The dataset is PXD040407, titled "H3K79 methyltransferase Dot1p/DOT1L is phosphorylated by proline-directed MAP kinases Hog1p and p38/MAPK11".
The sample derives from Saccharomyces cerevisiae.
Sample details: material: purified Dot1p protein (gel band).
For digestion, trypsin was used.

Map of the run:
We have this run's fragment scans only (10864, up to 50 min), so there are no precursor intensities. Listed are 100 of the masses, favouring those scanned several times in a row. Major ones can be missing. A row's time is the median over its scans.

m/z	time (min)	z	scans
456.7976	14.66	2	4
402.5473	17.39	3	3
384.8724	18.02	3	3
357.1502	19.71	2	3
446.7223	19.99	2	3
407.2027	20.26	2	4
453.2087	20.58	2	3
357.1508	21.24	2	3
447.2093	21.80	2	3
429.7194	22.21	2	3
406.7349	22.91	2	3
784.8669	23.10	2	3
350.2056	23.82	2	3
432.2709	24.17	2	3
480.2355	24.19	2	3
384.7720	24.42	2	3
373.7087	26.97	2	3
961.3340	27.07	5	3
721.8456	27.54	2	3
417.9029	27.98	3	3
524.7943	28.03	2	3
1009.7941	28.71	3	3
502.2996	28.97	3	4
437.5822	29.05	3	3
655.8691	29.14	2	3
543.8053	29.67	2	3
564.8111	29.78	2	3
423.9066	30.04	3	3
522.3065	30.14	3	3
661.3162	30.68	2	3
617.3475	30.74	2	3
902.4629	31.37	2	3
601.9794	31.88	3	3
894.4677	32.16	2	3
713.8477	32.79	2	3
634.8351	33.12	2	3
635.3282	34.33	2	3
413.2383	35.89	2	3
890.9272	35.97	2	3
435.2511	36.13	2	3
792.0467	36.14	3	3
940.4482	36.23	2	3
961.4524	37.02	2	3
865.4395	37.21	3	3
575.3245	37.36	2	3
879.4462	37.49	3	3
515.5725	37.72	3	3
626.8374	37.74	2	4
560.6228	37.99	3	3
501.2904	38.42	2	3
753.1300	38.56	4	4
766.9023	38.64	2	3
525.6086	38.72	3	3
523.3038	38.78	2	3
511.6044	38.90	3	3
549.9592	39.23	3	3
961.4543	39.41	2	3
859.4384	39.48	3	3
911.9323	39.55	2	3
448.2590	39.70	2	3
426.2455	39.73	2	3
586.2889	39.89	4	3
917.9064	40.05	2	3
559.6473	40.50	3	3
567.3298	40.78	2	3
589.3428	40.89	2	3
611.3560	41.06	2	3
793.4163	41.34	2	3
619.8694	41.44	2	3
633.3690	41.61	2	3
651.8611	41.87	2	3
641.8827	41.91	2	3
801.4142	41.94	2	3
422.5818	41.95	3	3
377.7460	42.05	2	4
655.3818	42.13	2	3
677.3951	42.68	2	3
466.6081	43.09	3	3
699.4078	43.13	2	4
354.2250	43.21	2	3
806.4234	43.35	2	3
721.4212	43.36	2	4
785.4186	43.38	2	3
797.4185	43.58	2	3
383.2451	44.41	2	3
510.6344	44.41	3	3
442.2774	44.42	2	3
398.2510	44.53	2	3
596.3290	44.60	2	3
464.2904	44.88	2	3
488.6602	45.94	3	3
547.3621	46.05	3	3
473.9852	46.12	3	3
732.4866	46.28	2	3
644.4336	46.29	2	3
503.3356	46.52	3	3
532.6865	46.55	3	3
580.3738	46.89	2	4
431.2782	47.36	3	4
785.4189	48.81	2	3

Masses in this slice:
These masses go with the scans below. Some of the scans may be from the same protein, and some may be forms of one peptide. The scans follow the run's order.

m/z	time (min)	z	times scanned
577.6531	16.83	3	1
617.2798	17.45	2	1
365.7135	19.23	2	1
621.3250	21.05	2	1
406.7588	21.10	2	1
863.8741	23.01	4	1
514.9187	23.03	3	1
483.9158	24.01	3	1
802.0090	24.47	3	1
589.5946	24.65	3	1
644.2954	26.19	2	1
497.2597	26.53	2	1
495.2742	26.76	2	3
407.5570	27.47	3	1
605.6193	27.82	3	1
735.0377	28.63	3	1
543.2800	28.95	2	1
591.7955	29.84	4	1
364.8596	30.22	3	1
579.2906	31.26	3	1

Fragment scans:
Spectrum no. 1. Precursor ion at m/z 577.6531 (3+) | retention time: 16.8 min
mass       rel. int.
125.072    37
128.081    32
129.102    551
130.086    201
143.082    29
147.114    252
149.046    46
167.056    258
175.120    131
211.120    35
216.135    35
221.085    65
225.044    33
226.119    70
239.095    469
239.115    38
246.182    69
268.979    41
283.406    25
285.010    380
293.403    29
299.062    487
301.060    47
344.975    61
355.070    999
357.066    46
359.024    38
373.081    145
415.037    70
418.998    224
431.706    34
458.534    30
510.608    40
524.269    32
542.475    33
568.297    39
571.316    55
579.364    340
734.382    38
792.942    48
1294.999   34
Candidate sequences: unknown

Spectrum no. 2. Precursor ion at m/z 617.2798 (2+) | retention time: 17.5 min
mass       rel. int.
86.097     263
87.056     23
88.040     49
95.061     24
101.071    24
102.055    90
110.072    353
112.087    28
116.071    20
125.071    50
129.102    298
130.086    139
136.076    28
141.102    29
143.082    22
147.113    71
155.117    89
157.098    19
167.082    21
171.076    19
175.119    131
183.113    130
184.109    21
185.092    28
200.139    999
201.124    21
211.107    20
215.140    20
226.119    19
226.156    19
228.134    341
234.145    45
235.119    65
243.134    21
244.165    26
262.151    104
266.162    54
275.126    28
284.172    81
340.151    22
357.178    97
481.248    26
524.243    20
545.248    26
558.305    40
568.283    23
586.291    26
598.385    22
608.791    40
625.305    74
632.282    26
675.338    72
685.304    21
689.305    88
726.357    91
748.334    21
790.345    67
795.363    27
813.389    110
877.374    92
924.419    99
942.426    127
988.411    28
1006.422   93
Candidate sequences:
1. NIESTGSGGM[Oxidation]HK: firm, 99%
Labelled peaks: imm. L/I = 86.097, a1 = 87.056, imm. E = 102.055, imm. H = 110.072, y1-H2O = 129.102, y1-NH3 = 130.086, y1 = 147.113, a2 = 200.139, b2-NH3 = 211.107, int IE-CO = 215.140, b2 = 228.134, int IE = 243.134, y2-H2O = 266.162, y2 = 284.172, b3-NH3 = 340.151, b3 = 357.178, y5-CH4SO = 481.248, b5 = 545.248, y6-CH4SO = 568.283, y7-CH4SO = 625.305, y6 = 632.282, b7 = 689.305, y8 = 790.345, y9 = 877.374, y10-CH4SO = 942.426, y10-H2O = 988.411, y10 = 1006.422

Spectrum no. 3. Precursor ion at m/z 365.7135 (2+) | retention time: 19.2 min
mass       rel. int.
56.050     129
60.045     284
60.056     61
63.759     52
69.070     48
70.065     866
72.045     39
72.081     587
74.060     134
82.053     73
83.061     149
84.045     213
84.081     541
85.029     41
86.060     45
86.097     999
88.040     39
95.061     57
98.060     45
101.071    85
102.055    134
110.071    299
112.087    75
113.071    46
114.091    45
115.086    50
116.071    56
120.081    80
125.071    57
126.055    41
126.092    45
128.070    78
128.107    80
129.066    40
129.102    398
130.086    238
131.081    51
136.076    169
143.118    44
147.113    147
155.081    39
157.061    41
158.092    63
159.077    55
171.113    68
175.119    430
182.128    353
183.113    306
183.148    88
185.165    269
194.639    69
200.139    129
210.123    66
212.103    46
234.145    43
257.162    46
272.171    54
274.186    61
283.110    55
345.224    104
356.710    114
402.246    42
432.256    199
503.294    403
Candidate sequences:
1. QVASAVR: firm, 99%
Labelled peaks: imm. S = 60.045, imm. V = 72.081, imm. Q-NH3 = 84.045, a1 = 101.071, imm. R-NH3 = 112.087, y1-NH3 = 158.092, y1 = 175.119, a2 = 200.139, b2-H2O = 210.123, y2-NH3 = 257.162, y2 = 274.186, y3 = 345.224, precursor-H2O++ = 356.710, y4 = 432.256, y5 = 503.294

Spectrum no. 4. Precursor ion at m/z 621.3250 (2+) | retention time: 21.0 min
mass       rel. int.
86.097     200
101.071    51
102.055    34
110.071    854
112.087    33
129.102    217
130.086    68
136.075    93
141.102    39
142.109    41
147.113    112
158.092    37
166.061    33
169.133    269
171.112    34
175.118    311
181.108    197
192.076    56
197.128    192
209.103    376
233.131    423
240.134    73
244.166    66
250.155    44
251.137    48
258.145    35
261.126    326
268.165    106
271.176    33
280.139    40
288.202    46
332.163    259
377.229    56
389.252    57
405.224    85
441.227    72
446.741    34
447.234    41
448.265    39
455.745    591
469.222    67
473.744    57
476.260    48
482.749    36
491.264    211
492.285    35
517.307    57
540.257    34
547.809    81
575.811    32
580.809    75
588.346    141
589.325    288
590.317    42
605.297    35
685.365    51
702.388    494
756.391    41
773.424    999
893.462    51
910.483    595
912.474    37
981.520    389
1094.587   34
Candidate sequences:
1. M[Oxidation]LAHANAQTIR: firm, 99%
Labelled peaks: imm. L/I = 86.097, imm. Q = 101.071, imm. H = 110.071, imm. R-NH3 = 112.087, y1-NH3 = 158.092, y1 = 175.118, int AH-CO = 181.108, b2-CH4SO = 197.128, int AH = 209.103, a2 = 233.131, b2 = 261.126, b3-CH4SO = 268.165, y2-NH3 = 271.176, int AHA = 280.139, y2 = 288.202, b3 = 332.163, y3 = 389.252, b4-CH4SO = 405.224, a4 = 441.227, y8-H2O++ = 446.741, y8-NH3++ = 447.234, y8++ = 455.745, b4 = 469.222, b5-CH4SO = 476.260, y9-NH3++ = 482.749, y9++ = 491.264, y4 = 517.307, b5 = 540.257, y10++ = 547.809, y5 = 588.346, precursor-CH4SO++ = 589.325, y6-NH3 = 685.365, y6 = 702.388, y7-NH3 = 756.391, y7 = 773.424, y8-NH3 = 893.462, y8 = 910.483, y9 = 981.520

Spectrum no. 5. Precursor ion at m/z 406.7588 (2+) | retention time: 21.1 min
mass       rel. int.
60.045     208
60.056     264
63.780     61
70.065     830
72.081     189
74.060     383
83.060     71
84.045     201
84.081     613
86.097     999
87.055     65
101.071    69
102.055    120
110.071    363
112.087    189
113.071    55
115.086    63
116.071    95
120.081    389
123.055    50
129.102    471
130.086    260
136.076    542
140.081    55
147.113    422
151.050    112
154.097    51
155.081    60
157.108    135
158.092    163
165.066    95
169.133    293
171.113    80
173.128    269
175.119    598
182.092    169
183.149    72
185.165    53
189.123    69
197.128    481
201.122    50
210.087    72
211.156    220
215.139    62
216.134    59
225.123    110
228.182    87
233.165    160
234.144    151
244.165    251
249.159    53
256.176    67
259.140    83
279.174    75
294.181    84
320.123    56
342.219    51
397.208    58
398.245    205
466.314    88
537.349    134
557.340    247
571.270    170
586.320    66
Candidate sequences:
1. RVPLATR: good, 85%
Labelled peaks: imm. P = 70.065, imm. V = 72.081, imm. T = 74.060, imm. L/I = 86.097, imm. R-NH3 = 112.087, y1-H2O = 157.108, y1-NH3 = 158.092, y1 = 175.119, a2 = 228.182, b2 = 256.176, y2-NH3 = 259.140, y5++ = 279.174, precursor-NH3++ = 398.245, b4 = 466.314, b5 = 537.349, y5 = 557.340

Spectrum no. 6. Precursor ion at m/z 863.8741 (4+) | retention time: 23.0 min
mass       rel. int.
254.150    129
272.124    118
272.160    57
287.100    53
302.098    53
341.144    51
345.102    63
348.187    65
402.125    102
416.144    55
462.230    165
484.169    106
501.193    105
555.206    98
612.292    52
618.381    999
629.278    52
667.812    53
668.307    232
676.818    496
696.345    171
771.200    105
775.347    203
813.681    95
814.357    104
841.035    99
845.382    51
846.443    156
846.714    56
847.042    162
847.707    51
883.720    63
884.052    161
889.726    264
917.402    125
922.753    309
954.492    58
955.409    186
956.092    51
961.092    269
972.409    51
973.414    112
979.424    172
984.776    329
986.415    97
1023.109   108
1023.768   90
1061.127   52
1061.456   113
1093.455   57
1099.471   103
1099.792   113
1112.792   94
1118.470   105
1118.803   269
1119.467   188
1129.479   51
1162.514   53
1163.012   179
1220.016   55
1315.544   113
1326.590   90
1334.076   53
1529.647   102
Candidate sequences:
1. VGDNDADVEVDAGEREENADERQENPHNNSK: firm, 99%
Labelled peaks: b3 = 272.124, int GDN = 287.100, int DAD = 302.098, int ENP = 341.144, int DND = 345.102, y3 = 348.187, int GDND = 402.125, int DNDA = 416.144, y4 = 462.230, b5-NH3 = 484.169, b5 = 501.193, b6-NH3 = 555.206, y10++ = 612.292, y11-H2O++ = 667.812, y11-NH3++ = 668.307, y11++ = 676.818, y6 = 696.345, y20+++ = 775.347, y21+++ = 813.681, y22+++ = 846.714, y22+++ isotope = 847.042, y23+++ = 889.726, y24+++ = 922.753, y25+++ = 961.092, y26+++ = 984.776, y27+++ = 1023.109, y28+++ = 1061.127, y28+++ isotope = 1061.456, y29+++ = 1099.471, y30+++ = 1118.470, y30+++ isotope = 1118.803, b11 = 1129.479, y20++ = 1162.514, y21++ = 1220.016, y23++ = 1334.076

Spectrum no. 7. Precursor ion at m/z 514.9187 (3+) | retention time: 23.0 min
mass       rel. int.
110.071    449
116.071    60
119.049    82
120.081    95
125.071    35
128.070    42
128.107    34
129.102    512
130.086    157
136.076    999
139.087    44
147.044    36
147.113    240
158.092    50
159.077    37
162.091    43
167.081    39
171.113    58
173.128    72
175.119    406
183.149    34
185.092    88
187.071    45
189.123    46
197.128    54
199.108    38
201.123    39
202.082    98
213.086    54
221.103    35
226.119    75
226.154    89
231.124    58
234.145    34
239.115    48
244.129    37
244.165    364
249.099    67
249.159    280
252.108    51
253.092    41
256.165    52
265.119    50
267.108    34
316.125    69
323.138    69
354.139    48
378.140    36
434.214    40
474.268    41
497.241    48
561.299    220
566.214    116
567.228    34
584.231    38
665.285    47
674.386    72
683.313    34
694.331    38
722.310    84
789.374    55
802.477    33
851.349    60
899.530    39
Candidate sequences: not identified

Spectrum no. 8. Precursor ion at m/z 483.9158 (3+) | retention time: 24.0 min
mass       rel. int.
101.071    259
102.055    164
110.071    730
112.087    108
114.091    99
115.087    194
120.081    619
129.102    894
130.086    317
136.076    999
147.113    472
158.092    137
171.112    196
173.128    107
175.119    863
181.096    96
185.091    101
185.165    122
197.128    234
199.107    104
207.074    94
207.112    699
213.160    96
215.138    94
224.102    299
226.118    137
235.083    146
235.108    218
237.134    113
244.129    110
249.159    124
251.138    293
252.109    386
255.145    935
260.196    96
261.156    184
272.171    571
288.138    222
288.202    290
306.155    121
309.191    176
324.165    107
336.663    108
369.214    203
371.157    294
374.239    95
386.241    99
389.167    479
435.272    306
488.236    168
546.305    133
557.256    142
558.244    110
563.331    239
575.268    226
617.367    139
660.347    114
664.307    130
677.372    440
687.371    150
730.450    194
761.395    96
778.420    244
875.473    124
Candidate sequences:
1. NHHVSPTNQFLR: firm, 99%
Labelled peaks: imm. Q = 101.071, imm. H = 110.071, imm. R-NH3 = 112.087, imm. F = 120.081, y1-NH3 = 158.092, y1 = 175.119, b2-NH3 = 235.083, b2 = 252.109, b5++ = 288.138, y2 = 288.202, int HVS-H2O = 306.155, int HVS = 324.165, b6++ = 336.663, b3-H2O = 371.157, b3 = 389.167, y3 = 435.272, b4 = 488.236, y4-NH3 = 546.305, b5-H2O = 557.256, b5-NH3 = 558.244, y4 = 563.331, b5 = 575.268, y5-NH3 = 660.347, y5 = 677.372, y6-NH3 = 761.395, y6 = 778.420, y7 = 875.473

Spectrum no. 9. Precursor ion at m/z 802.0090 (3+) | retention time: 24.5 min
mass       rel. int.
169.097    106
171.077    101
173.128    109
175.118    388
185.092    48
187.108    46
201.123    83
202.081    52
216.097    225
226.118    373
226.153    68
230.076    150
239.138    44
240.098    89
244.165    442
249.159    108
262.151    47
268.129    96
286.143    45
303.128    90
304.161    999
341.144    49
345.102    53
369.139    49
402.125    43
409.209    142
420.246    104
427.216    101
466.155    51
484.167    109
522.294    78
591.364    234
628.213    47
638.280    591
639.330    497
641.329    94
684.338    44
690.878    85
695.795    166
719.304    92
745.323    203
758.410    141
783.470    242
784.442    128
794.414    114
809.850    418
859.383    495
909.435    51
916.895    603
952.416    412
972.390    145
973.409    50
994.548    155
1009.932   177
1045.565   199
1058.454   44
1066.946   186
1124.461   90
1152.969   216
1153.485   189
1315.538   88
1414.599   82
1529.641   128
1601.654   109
Compared with scan 6, the neutral mass is about 1048.46 Da lighter. Shifted by that mass, divided by the ion's charge: scan 6's y20++ to 638.280 (y11++ here), y21++ to 695.795 (y12++ here), y23++ to 809.850 (y14++ here).
Candidate sequences:
1. VGDNDADVEVDAGEREENADER: firm, 99%
Labelled peaks: y1 = 175.118, int DN-CO = 202.081, int DN = 230.076, y2 = 304.161, int DND = 345.102, b4-NH3 = 369.139, int GDND = 402.125, b5-NH3 = 484.167, y11++ = 638.280, y12++ = 695.795, y13++ = 745.323, y14++ = 809.850, y15++ = 859.383, y16++ = 916.895, y17++ = 952.416, y18++ = 1009.932, y19++ = 1066.946, y20++ = 1124.461, y21++ = 1152.969, y14-NH3 = 1601.654

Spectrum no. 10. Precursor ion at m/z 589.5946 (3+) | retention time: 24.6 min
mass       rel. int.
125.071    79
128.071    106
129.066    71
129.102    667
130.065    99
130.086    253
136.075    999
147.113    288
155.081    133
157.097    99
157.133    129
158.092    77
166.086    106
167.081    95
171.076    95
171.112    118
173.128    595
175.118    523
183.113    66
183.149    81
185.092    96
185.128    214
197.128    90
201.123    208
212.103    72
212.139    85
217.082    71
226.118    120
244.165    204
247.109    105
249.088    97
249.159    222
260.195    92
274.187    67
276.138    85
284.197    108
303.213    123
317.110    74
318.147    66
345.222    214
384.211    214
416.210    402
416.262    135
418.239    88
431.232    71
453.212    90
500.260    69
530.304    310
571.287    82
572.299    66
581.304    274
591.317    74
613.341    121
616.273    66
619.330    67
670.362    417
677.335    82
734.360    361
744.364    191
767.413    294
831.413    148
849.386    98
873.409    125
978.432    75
Candidate sequences:
1. M[Oxidation]KTWDTDEYYDRK: firm, 99%
Labelled peaks: y1-H2O = 129.102, y1-NH3 = 130.086, imm. Y = 136.075, y1 = 147.113, b2-CH4SO = 212.139, b2 = 276.138, y2 = 303.213, y3 = 418.239, y4 = 581.304, y5 = 744.364, y6 = 873.409

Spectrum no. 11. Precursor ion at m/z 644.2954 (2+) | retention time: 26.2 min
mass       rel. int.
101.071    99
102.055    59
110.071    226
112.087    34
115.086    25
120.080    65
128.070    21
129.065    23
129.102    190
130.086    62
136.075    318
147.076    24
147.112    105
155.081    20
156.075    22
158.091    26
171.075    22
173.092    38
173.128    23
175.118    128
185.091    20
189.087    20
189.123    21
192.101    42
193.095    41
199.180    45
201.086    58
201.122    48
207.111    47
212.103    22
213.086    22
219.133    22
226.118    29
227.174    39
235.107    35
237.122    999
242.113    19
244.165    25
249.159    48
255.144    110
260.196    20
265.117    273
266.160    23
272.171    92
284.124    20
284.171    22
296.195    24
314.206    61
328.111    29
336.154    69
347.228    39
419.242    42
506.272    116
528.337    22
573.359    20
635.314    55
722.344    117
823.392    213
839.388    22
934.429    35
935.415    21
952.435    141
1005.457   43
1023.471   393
Candidate sequences:
1. TYAETSESFPR: firm, 99%
Labelled peaks: imm. E = 102.055, imm. R-NH3 = 112.087, imm. F = 120.080, imm. Y = 136.075, y1-NH3 = 158.091, int TS-H2O = 171.075, int AE-CO = 173.092, y1 = 175.118, int TS = 189.087, int AE = 201.086, int YA-CO = 207.111, int YA = 235.107, a2 = 237.122, y2-NH3 = 255.144, b2 = 265.117, y2 = 272.171, b3 = 336.154, y3 = 419.242, y4 = 506.272, y5 = 635.314, y6 = 722.344, y7 = 823.392, y8-H2O = 934.429, y8-NH3 = 935.415, y8 = 952.435, y9-H2O = 1005.457, y9 = 1023.471

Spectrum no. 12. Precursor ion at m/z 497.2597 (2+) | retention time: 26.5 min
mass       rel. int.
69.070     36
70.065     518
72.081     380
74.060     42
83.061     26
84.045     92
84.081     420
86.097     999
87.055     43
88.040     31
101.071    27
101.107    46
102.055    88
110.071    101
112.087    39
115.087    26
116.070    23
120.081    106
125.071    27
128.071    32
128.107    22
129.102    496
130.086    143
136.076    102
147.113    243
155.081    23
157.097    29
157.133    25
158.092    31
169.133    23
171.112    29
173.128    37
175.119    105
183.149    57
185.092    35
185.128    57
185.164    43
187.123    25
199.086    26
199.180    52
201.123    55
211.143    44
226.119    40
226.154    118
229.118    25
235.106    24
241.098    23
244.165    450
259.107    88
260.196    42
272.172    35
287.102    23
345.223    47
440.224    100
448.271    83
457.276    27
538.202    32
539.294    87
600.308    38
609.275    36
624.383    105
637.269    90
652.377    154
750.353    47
Candidate sequences:
1. NYMEVLPK: tentative, 40%
Labelled peaks: imm. P = 70.065, imm. V = 72.081, imm. E-H2O = 84.045, imm. K-NH3 = 84.081, imm. L/I = 86.097, a1 = 87.055, imm. K = 101.107, imm. E = 102.055, y1-H2O = 129.102, y1-NH3 = 130.086, imm. Y = 136.076, y1 = 147.113, int LP-CO = 183.149, int EV-CO = 201.123, int LP = 211.143, y2-H2O = 226.154, int EV = 229.118, y2 = 244.165, b4 = 538.202, a5 = 609.275, b5 = 637.269, b6 = 750.353

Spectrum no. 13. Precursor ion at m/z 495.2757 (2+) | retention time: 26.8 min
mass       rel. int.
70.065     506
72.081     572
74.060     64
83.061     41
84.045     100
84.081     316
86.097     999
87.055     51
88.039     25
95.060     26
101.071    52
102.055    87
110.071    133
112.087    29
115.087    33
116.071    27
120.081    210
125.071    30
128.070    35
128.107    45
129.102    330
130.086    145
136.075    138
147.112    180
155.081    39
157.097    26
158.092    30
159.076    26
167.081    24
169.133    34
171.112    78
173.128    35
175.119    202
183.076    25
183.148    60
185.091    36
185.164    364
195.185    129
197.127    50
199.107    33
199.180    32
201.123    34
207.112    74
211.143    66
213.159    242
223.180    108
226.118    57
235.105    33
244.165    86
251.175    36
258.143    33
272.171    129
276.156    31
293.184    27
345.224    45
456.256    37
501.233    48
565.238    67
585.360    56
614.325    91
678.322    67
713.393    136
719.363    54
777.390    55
Candidate sequences:
1. VLVIQM[Oxidation]DR: firm, 98%
Labelled peaks: imm. V = 72.081, imm. Q-NH3 = 84.045, imm. L/I = 86.097, imm. D = 88.039, imm. Q = 101.071, imm. R-NH3 = 112.087, y1-NH3 = 158.092, y1 = 175.119, a2 = 185.164, b2 = 213.159, y4 = 565.238, y5-CH4SO = 614.325, y5 = 678.322, y6-CH4SO = 713.393, y6 = 777.390

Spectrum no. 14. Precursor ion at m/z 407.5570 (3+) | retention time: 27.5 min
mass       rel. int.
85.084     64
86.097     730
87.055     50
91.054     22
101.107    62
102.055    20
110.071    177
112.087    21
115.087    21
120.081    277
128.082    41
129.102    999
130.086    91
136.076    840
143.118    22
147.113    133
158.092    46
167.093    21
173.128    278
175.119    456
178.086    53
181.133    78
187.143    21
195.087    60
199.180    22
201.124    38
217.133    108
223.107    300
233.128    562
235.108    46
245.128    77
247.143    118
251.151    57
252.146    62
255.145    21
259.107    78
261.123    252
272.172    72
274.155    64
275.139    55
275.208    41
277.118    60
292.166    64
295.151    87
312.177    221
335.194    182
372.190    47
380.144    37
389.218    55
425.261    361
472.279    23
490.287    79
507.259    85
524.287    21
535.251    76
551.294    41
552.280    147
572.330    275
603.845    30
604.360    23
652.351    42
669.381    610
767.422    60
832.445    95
Candidate sequences:
1. KYPYPFIHR: firm, 99%
Labelled peaks: imm. L/I = 86.097, a1 = 101.107, imm. H = 110.071, imm. R-NH3 = 112.087, imm. F = 120.081, imm. Y = 136.076, y1-NH3 = 158.092, y1 = 175.119, int PF-CO = 217.133, int YP-CO = 233.128, int PF = 245.128, int IH = 251.151, int YP = 261.123, b2-H2O = 274.155, b2-NH3 = 275.139, b2 = 292.166, y2-NH3 = 295.151, y2 = 312.177, y5++ = 335.194, b3-NH3 = 372.190, b3 = 389.218, y3 = 425.261, a4 = 524.287, b4-NH3 = 535.251, b4 = 552.280, y4 = 572.330, y5-NH3 = 652.351, y5 = 669.381, y6 = 832.445

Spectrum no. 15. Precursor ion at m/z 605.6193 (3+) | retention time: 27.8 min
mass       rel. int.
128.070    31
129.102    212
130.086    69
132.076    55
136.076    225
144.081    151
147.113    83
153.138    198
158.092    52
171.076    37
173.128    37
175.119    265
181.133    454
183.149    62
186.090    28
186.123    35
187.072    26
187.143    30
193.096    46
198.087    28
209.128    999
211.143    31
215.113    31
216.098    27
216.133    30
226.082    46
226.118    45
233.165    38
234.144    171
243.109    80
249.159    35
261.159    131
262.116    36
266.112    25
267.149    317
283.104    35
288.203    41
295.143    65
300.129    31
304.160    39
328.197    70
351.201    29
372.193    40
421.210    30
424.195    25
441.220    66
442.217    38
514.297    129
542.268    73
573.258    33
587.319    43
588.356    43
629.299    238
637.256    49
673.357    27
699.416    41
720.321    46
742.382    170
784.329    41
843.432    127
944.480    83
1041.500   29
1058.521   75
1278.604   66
Candidate sequences:
1. FFNQGYNTTLSTHER: firm, 99%
Labelled peaks: imm. Y = 136.076, y1-NH3 = 158.092, y1 = 175.119, a2 = 267.149, b2 = 295.143, int NQG = 300.129, y2 = 304.160, y3-NH3 = 424.195, y3 = 441.220, y4 = 542.268, y5 = 629.299, y6 = 742.382, y7 = 843.432, y8 = 944.480, y9-NH3 = 1041.500, y9 = 1058.521, y11 = 1278.604

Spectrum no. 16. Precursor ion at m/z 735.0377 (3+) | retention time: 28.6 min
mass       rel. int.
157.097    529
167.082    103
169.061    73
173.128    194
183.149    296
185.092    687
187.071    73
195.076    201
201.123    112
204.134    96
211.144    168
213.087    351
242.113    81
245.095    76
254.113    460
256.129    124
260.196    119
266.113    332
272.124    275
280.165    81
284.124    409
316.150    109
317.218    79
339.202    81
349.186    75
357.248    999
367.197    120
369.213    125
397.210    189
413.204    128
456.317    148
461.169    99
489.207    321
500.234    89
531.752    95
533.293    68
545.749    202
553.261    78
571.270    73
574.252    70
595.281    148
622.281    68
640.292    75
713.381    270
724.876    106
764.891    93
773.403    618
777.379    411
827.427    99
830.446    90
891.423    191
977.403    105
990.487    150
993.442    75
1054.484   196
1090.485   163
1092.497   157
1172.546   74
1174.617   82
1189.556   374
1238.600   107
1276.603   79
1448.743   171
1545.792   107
Candidate sequences:
1. SPSIDASPPENNSSHNIVPIK: good, 90%
Labelled peaks: a2 = 157.097, b2-H2O = 167.082, int SI-CO = 173.128, int PI-CO = 183.149, b2 = 185.092, int DA = 187.071, int SI = 201.123, int PI = 211.144, b3-H2O = 254.113, int ASP = 256.129, y2 = 260.196, b3 = 272.124, int SID = 316.150, y3 = 357.248, b4-H2O = 367.197, int PSID = 413.204, y4 = 456.317, b5 = 500.234, b6-H2O = 553.261, b6 = 571.270, b7-H2O = 640.292, y13++ = 724.876, y14-NH3++ = 764.891, y14++ = 773.403, y13 = 1448.743, y14 = 1545.792

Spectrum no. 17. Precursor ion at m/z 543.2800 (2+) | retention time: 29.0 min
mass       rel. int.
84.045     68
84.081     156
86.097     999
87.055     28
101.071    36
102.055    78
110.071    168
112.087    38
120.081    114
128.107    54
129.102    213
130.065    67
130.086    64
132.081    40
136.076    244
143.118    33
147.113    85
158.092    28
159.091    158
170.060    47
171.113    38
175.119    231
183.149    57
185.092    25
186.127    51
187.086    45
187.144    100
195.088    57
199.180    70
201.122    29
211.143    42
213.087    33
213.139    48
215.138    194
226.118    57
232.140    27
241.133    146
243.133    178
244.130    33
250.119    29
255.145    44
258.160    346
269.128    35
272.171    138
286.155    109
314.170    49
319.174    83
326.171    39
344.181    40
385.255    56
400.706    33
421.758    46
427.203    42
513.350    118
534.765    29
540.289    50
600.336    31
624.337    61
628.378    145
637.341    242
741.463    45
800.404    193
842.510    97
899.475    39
Candidate sequences:
1. WVYPLHDR: firm, 99%
Labelled peaks: imm. L/I = 86.097, imm. H = 110.071, imm. R-NH3 = 112.087, imm. Y = 136.076, y1-NH3 = 158.092, imm. W = 159.091, y1 = 175.119, int PL-CO = 183.149, int PL = 211.143, a2 = 258.160, b2 = 286.155, y5++ = 319.174, y6++ = 400.706, y3 = 427.203, precursor-NH3++ = 534.765, y4 = 540.289, y5 = 637.341, y6 = 800.404, y7 = 899.475

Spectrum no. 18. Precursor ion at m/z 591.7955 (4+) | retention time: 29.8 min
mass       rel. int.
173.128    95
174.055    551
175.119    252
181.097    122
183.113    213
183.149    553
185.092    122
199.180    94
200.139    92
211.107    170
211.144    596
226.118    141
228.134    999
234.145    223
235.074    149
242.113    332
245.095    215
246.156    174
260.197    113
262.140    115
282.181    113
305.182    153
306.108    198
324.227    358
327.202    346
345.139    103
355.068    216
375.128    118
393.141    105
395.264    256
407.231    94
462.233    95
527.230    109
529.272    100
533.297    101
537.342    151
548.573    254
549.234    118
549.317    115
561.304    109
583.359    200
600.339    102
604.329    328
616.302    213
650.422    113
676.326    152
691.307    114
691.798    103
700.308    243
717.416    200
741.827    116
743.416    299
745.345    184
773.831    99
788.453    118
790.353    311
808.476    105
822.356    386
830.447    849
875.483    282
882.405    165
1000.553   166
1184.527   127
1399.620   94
Candidate sequences:
1. LNVPLLAPM[Oxidation]SQSNTHESSHASK: firm, 99%
Labelled peaks: a2 = 200.139, b2-NH3 = 211.107, b2 = 228.134, y2 = 234.145, int LAP = 282.181, y3 = 305.182, int PLL = 324.227, b3 = 327.202, int PLLA = 395.264, b4-NH3 = 407.231, y5 = 529.272, b5 = 537.342, y15+++ = 548.573, y6 = 616.302, b6 = 650.422, y13-H2O++ = 691.307, y13-NH3++ = 691.798, y13++ = 700.308, y14-CH4SO++ = 741.827, y7 = 745.345, y14++ = 773.831, y15-CH4SO++ = 790.353, y15++ = 822.356, y8 = 882.405, y11 = 1184.527, y13 = 1399.620

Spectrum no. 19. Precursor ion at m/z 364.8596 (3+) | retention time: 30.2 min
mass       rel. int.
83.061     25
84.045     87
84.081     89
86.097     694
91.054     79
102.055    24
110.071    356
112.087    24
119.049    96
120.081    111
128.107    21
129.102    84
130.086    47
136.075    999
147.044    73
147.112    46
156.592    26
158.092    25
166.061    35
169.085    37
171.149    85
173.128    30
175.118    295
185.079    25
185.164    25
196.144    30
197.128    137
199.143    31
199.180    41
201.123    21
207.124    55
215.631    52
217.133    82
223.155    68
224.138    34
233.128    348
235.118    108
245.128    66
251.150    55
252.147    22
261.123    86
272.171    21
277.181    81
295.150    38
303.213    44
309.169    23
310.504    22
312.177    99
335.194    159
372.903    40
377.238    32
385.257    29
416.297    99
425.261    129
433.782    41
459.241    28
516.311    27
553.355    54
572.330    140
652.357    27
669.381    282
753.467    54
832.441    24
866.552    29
Compared with scan 14, this peptide measures about 128.09 Da lighter. Shared peaks include that scan's y1, y2, y3, y4, y5, y5++ and y6. Shifted by that mass: that scan's b3 to 261.123 (b2 here).
Candidate sequences:
1. YPYPFIHR: firm, 99%
Labelled peaks: imm. L/I = 86.097, imm. H = 110.071, imm. R-NH3 = 112.087, imm. F = 120.081, imm. Y = 136.075, y2++ = 156.592, y1-NH3 = 158.092, y1 = 175.118, int PF-CO = 217.133, int IH-CO = 223.155, a2 = 233.128, int PF = 245.128, int IH = 251.150, b2 = 261.123, y2-NH3 = 295.150, y7+++ = 310.504, y2 = 312.177, y5++ = 335.194, y3 = 425.261, y4 = 572.330, y5-NH3 = 652.357, y5 = 669.381, y6 = 832.441

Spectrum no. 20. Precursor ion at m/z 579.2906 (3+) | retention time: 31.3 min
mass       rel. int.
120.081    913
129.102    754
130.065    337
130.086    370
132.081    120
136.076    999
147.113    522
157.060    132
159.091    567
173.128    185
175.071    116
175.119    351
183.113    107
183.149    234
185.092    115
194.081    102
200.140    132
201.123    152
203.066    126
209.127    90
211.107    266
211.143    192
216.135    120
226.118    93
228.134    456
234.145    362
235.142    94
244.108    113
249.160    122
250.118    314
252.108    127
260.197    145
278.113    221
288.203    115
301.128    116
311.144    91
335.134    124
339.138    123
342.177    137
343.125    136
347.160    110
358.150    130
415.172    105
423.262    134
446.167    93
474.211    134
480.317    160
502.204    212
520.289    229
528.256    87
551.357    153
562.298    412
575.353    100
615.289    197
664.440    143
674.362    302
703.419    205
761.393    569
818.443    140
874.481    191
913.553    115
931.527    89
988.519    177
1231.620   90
Candidate sequences:
1. VQNYGWNLSGGHYLK: firm, 99%
Labelled peaks: y1-H2O = 129.102, y1-NH3 = 130.086, imm. Y = 136.076, y1 = 147.113, imm. W = 159.091, a2 = 200.140, b2-NH3 = 211.107, b2 = 228.134, int GGH = 252.108, y2 = 260.197, int NYG = 335.134, int SGGH = 339.138, b3 = 342.177, int GWN = 358.150, int GGHY = 415.172, y3 = 423.262, y6 = 674.362, y7 = 761.393, y8 = 874.481, y9 = 988.519, y11 = 1231.620

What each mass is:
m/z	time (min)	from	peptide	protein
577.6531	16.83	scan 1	unknown	-
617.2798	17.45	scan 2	NIESTGSGGM[Oxidation]HK	TY1B-ER1 (or a close relative)
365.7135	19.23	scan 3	QVASAVR	STB4
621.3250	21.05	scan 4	M[Oxidation]LAHANAQTIR	TY1B-ER1 (or a close relative)
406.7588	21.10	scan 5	RVPLATR	STB4
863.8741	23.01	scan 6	VGDNDADVEVDAGEREENADERQENPHNNSK	STB4
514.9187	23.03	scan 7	unknown	-
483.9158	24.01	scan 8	NHHVSPTNQFLR	KSP1
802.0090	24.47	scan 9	VGDNDADVEVDAGEREENADER	STB4
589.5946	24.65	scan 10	M[Oxidation]KTWDTDEYYDRK	TY1B-ER1 (or a close relative)
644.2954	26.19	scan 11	TYAETSESFPR	STB4
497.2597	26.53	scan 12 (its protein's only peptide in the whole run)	NYMEVLPK (only a guess)	REB1, if the peptide is right (rests on one peptide)
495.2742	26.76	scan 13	VLVIQM[Oxidation]DR	TY1B-ER1 (or a close relative)
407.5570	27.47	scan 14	KYPYPFIHR	TY1B-ER1 (or a close relative)
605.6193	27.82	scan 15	FFNQGYNTTLSTHER	KSP1
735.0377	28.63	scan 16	SPSIDASPPENNSSHNIVPIK	TY1B-ER1 (or a close relative)
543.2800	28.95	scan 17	WVYPLHDR	TY1B-ER1 (or a close relative)
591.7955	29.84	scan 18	LNVPLLAPM[Oxidation]SQSNTHESSHASK	TY1B-ER1 (or a close relative)
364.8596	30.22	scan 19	YPYPFIHR	TY1B-ER1 (or a close relative)
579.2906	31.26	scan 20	VQNYGWNLSGGHYLK	STB4

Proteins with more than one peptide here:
- Scans 2, 4, 10, 13, 14, 16, 17, 18 and 19: 9 peptides of Transposon Ty1-ER1 Gag-Pol polyprotein (TY1B-ER1, Q03612). These scans cover residues 592-611, 699-706, 730-737, 1011-1044, 1093-1113 and 1264-1276 of its 1755 residues. Each could also come from a close relative.
- Scans 3, 5, 6, 9, 11 and 20: 6 peptides of Probable transcriptional regulatory protein STB4 (STB4, P50104). These scans cover residues 128-134, 139-149, 353-367 and 850-887 of its 949 residues.
- Scans 8 and 15: 2 peptides of Serine/threonine-protein kinase KSP1 (KSP1, P38691). These scans cover residues 439-453 and 642-653 of its 1029 residues.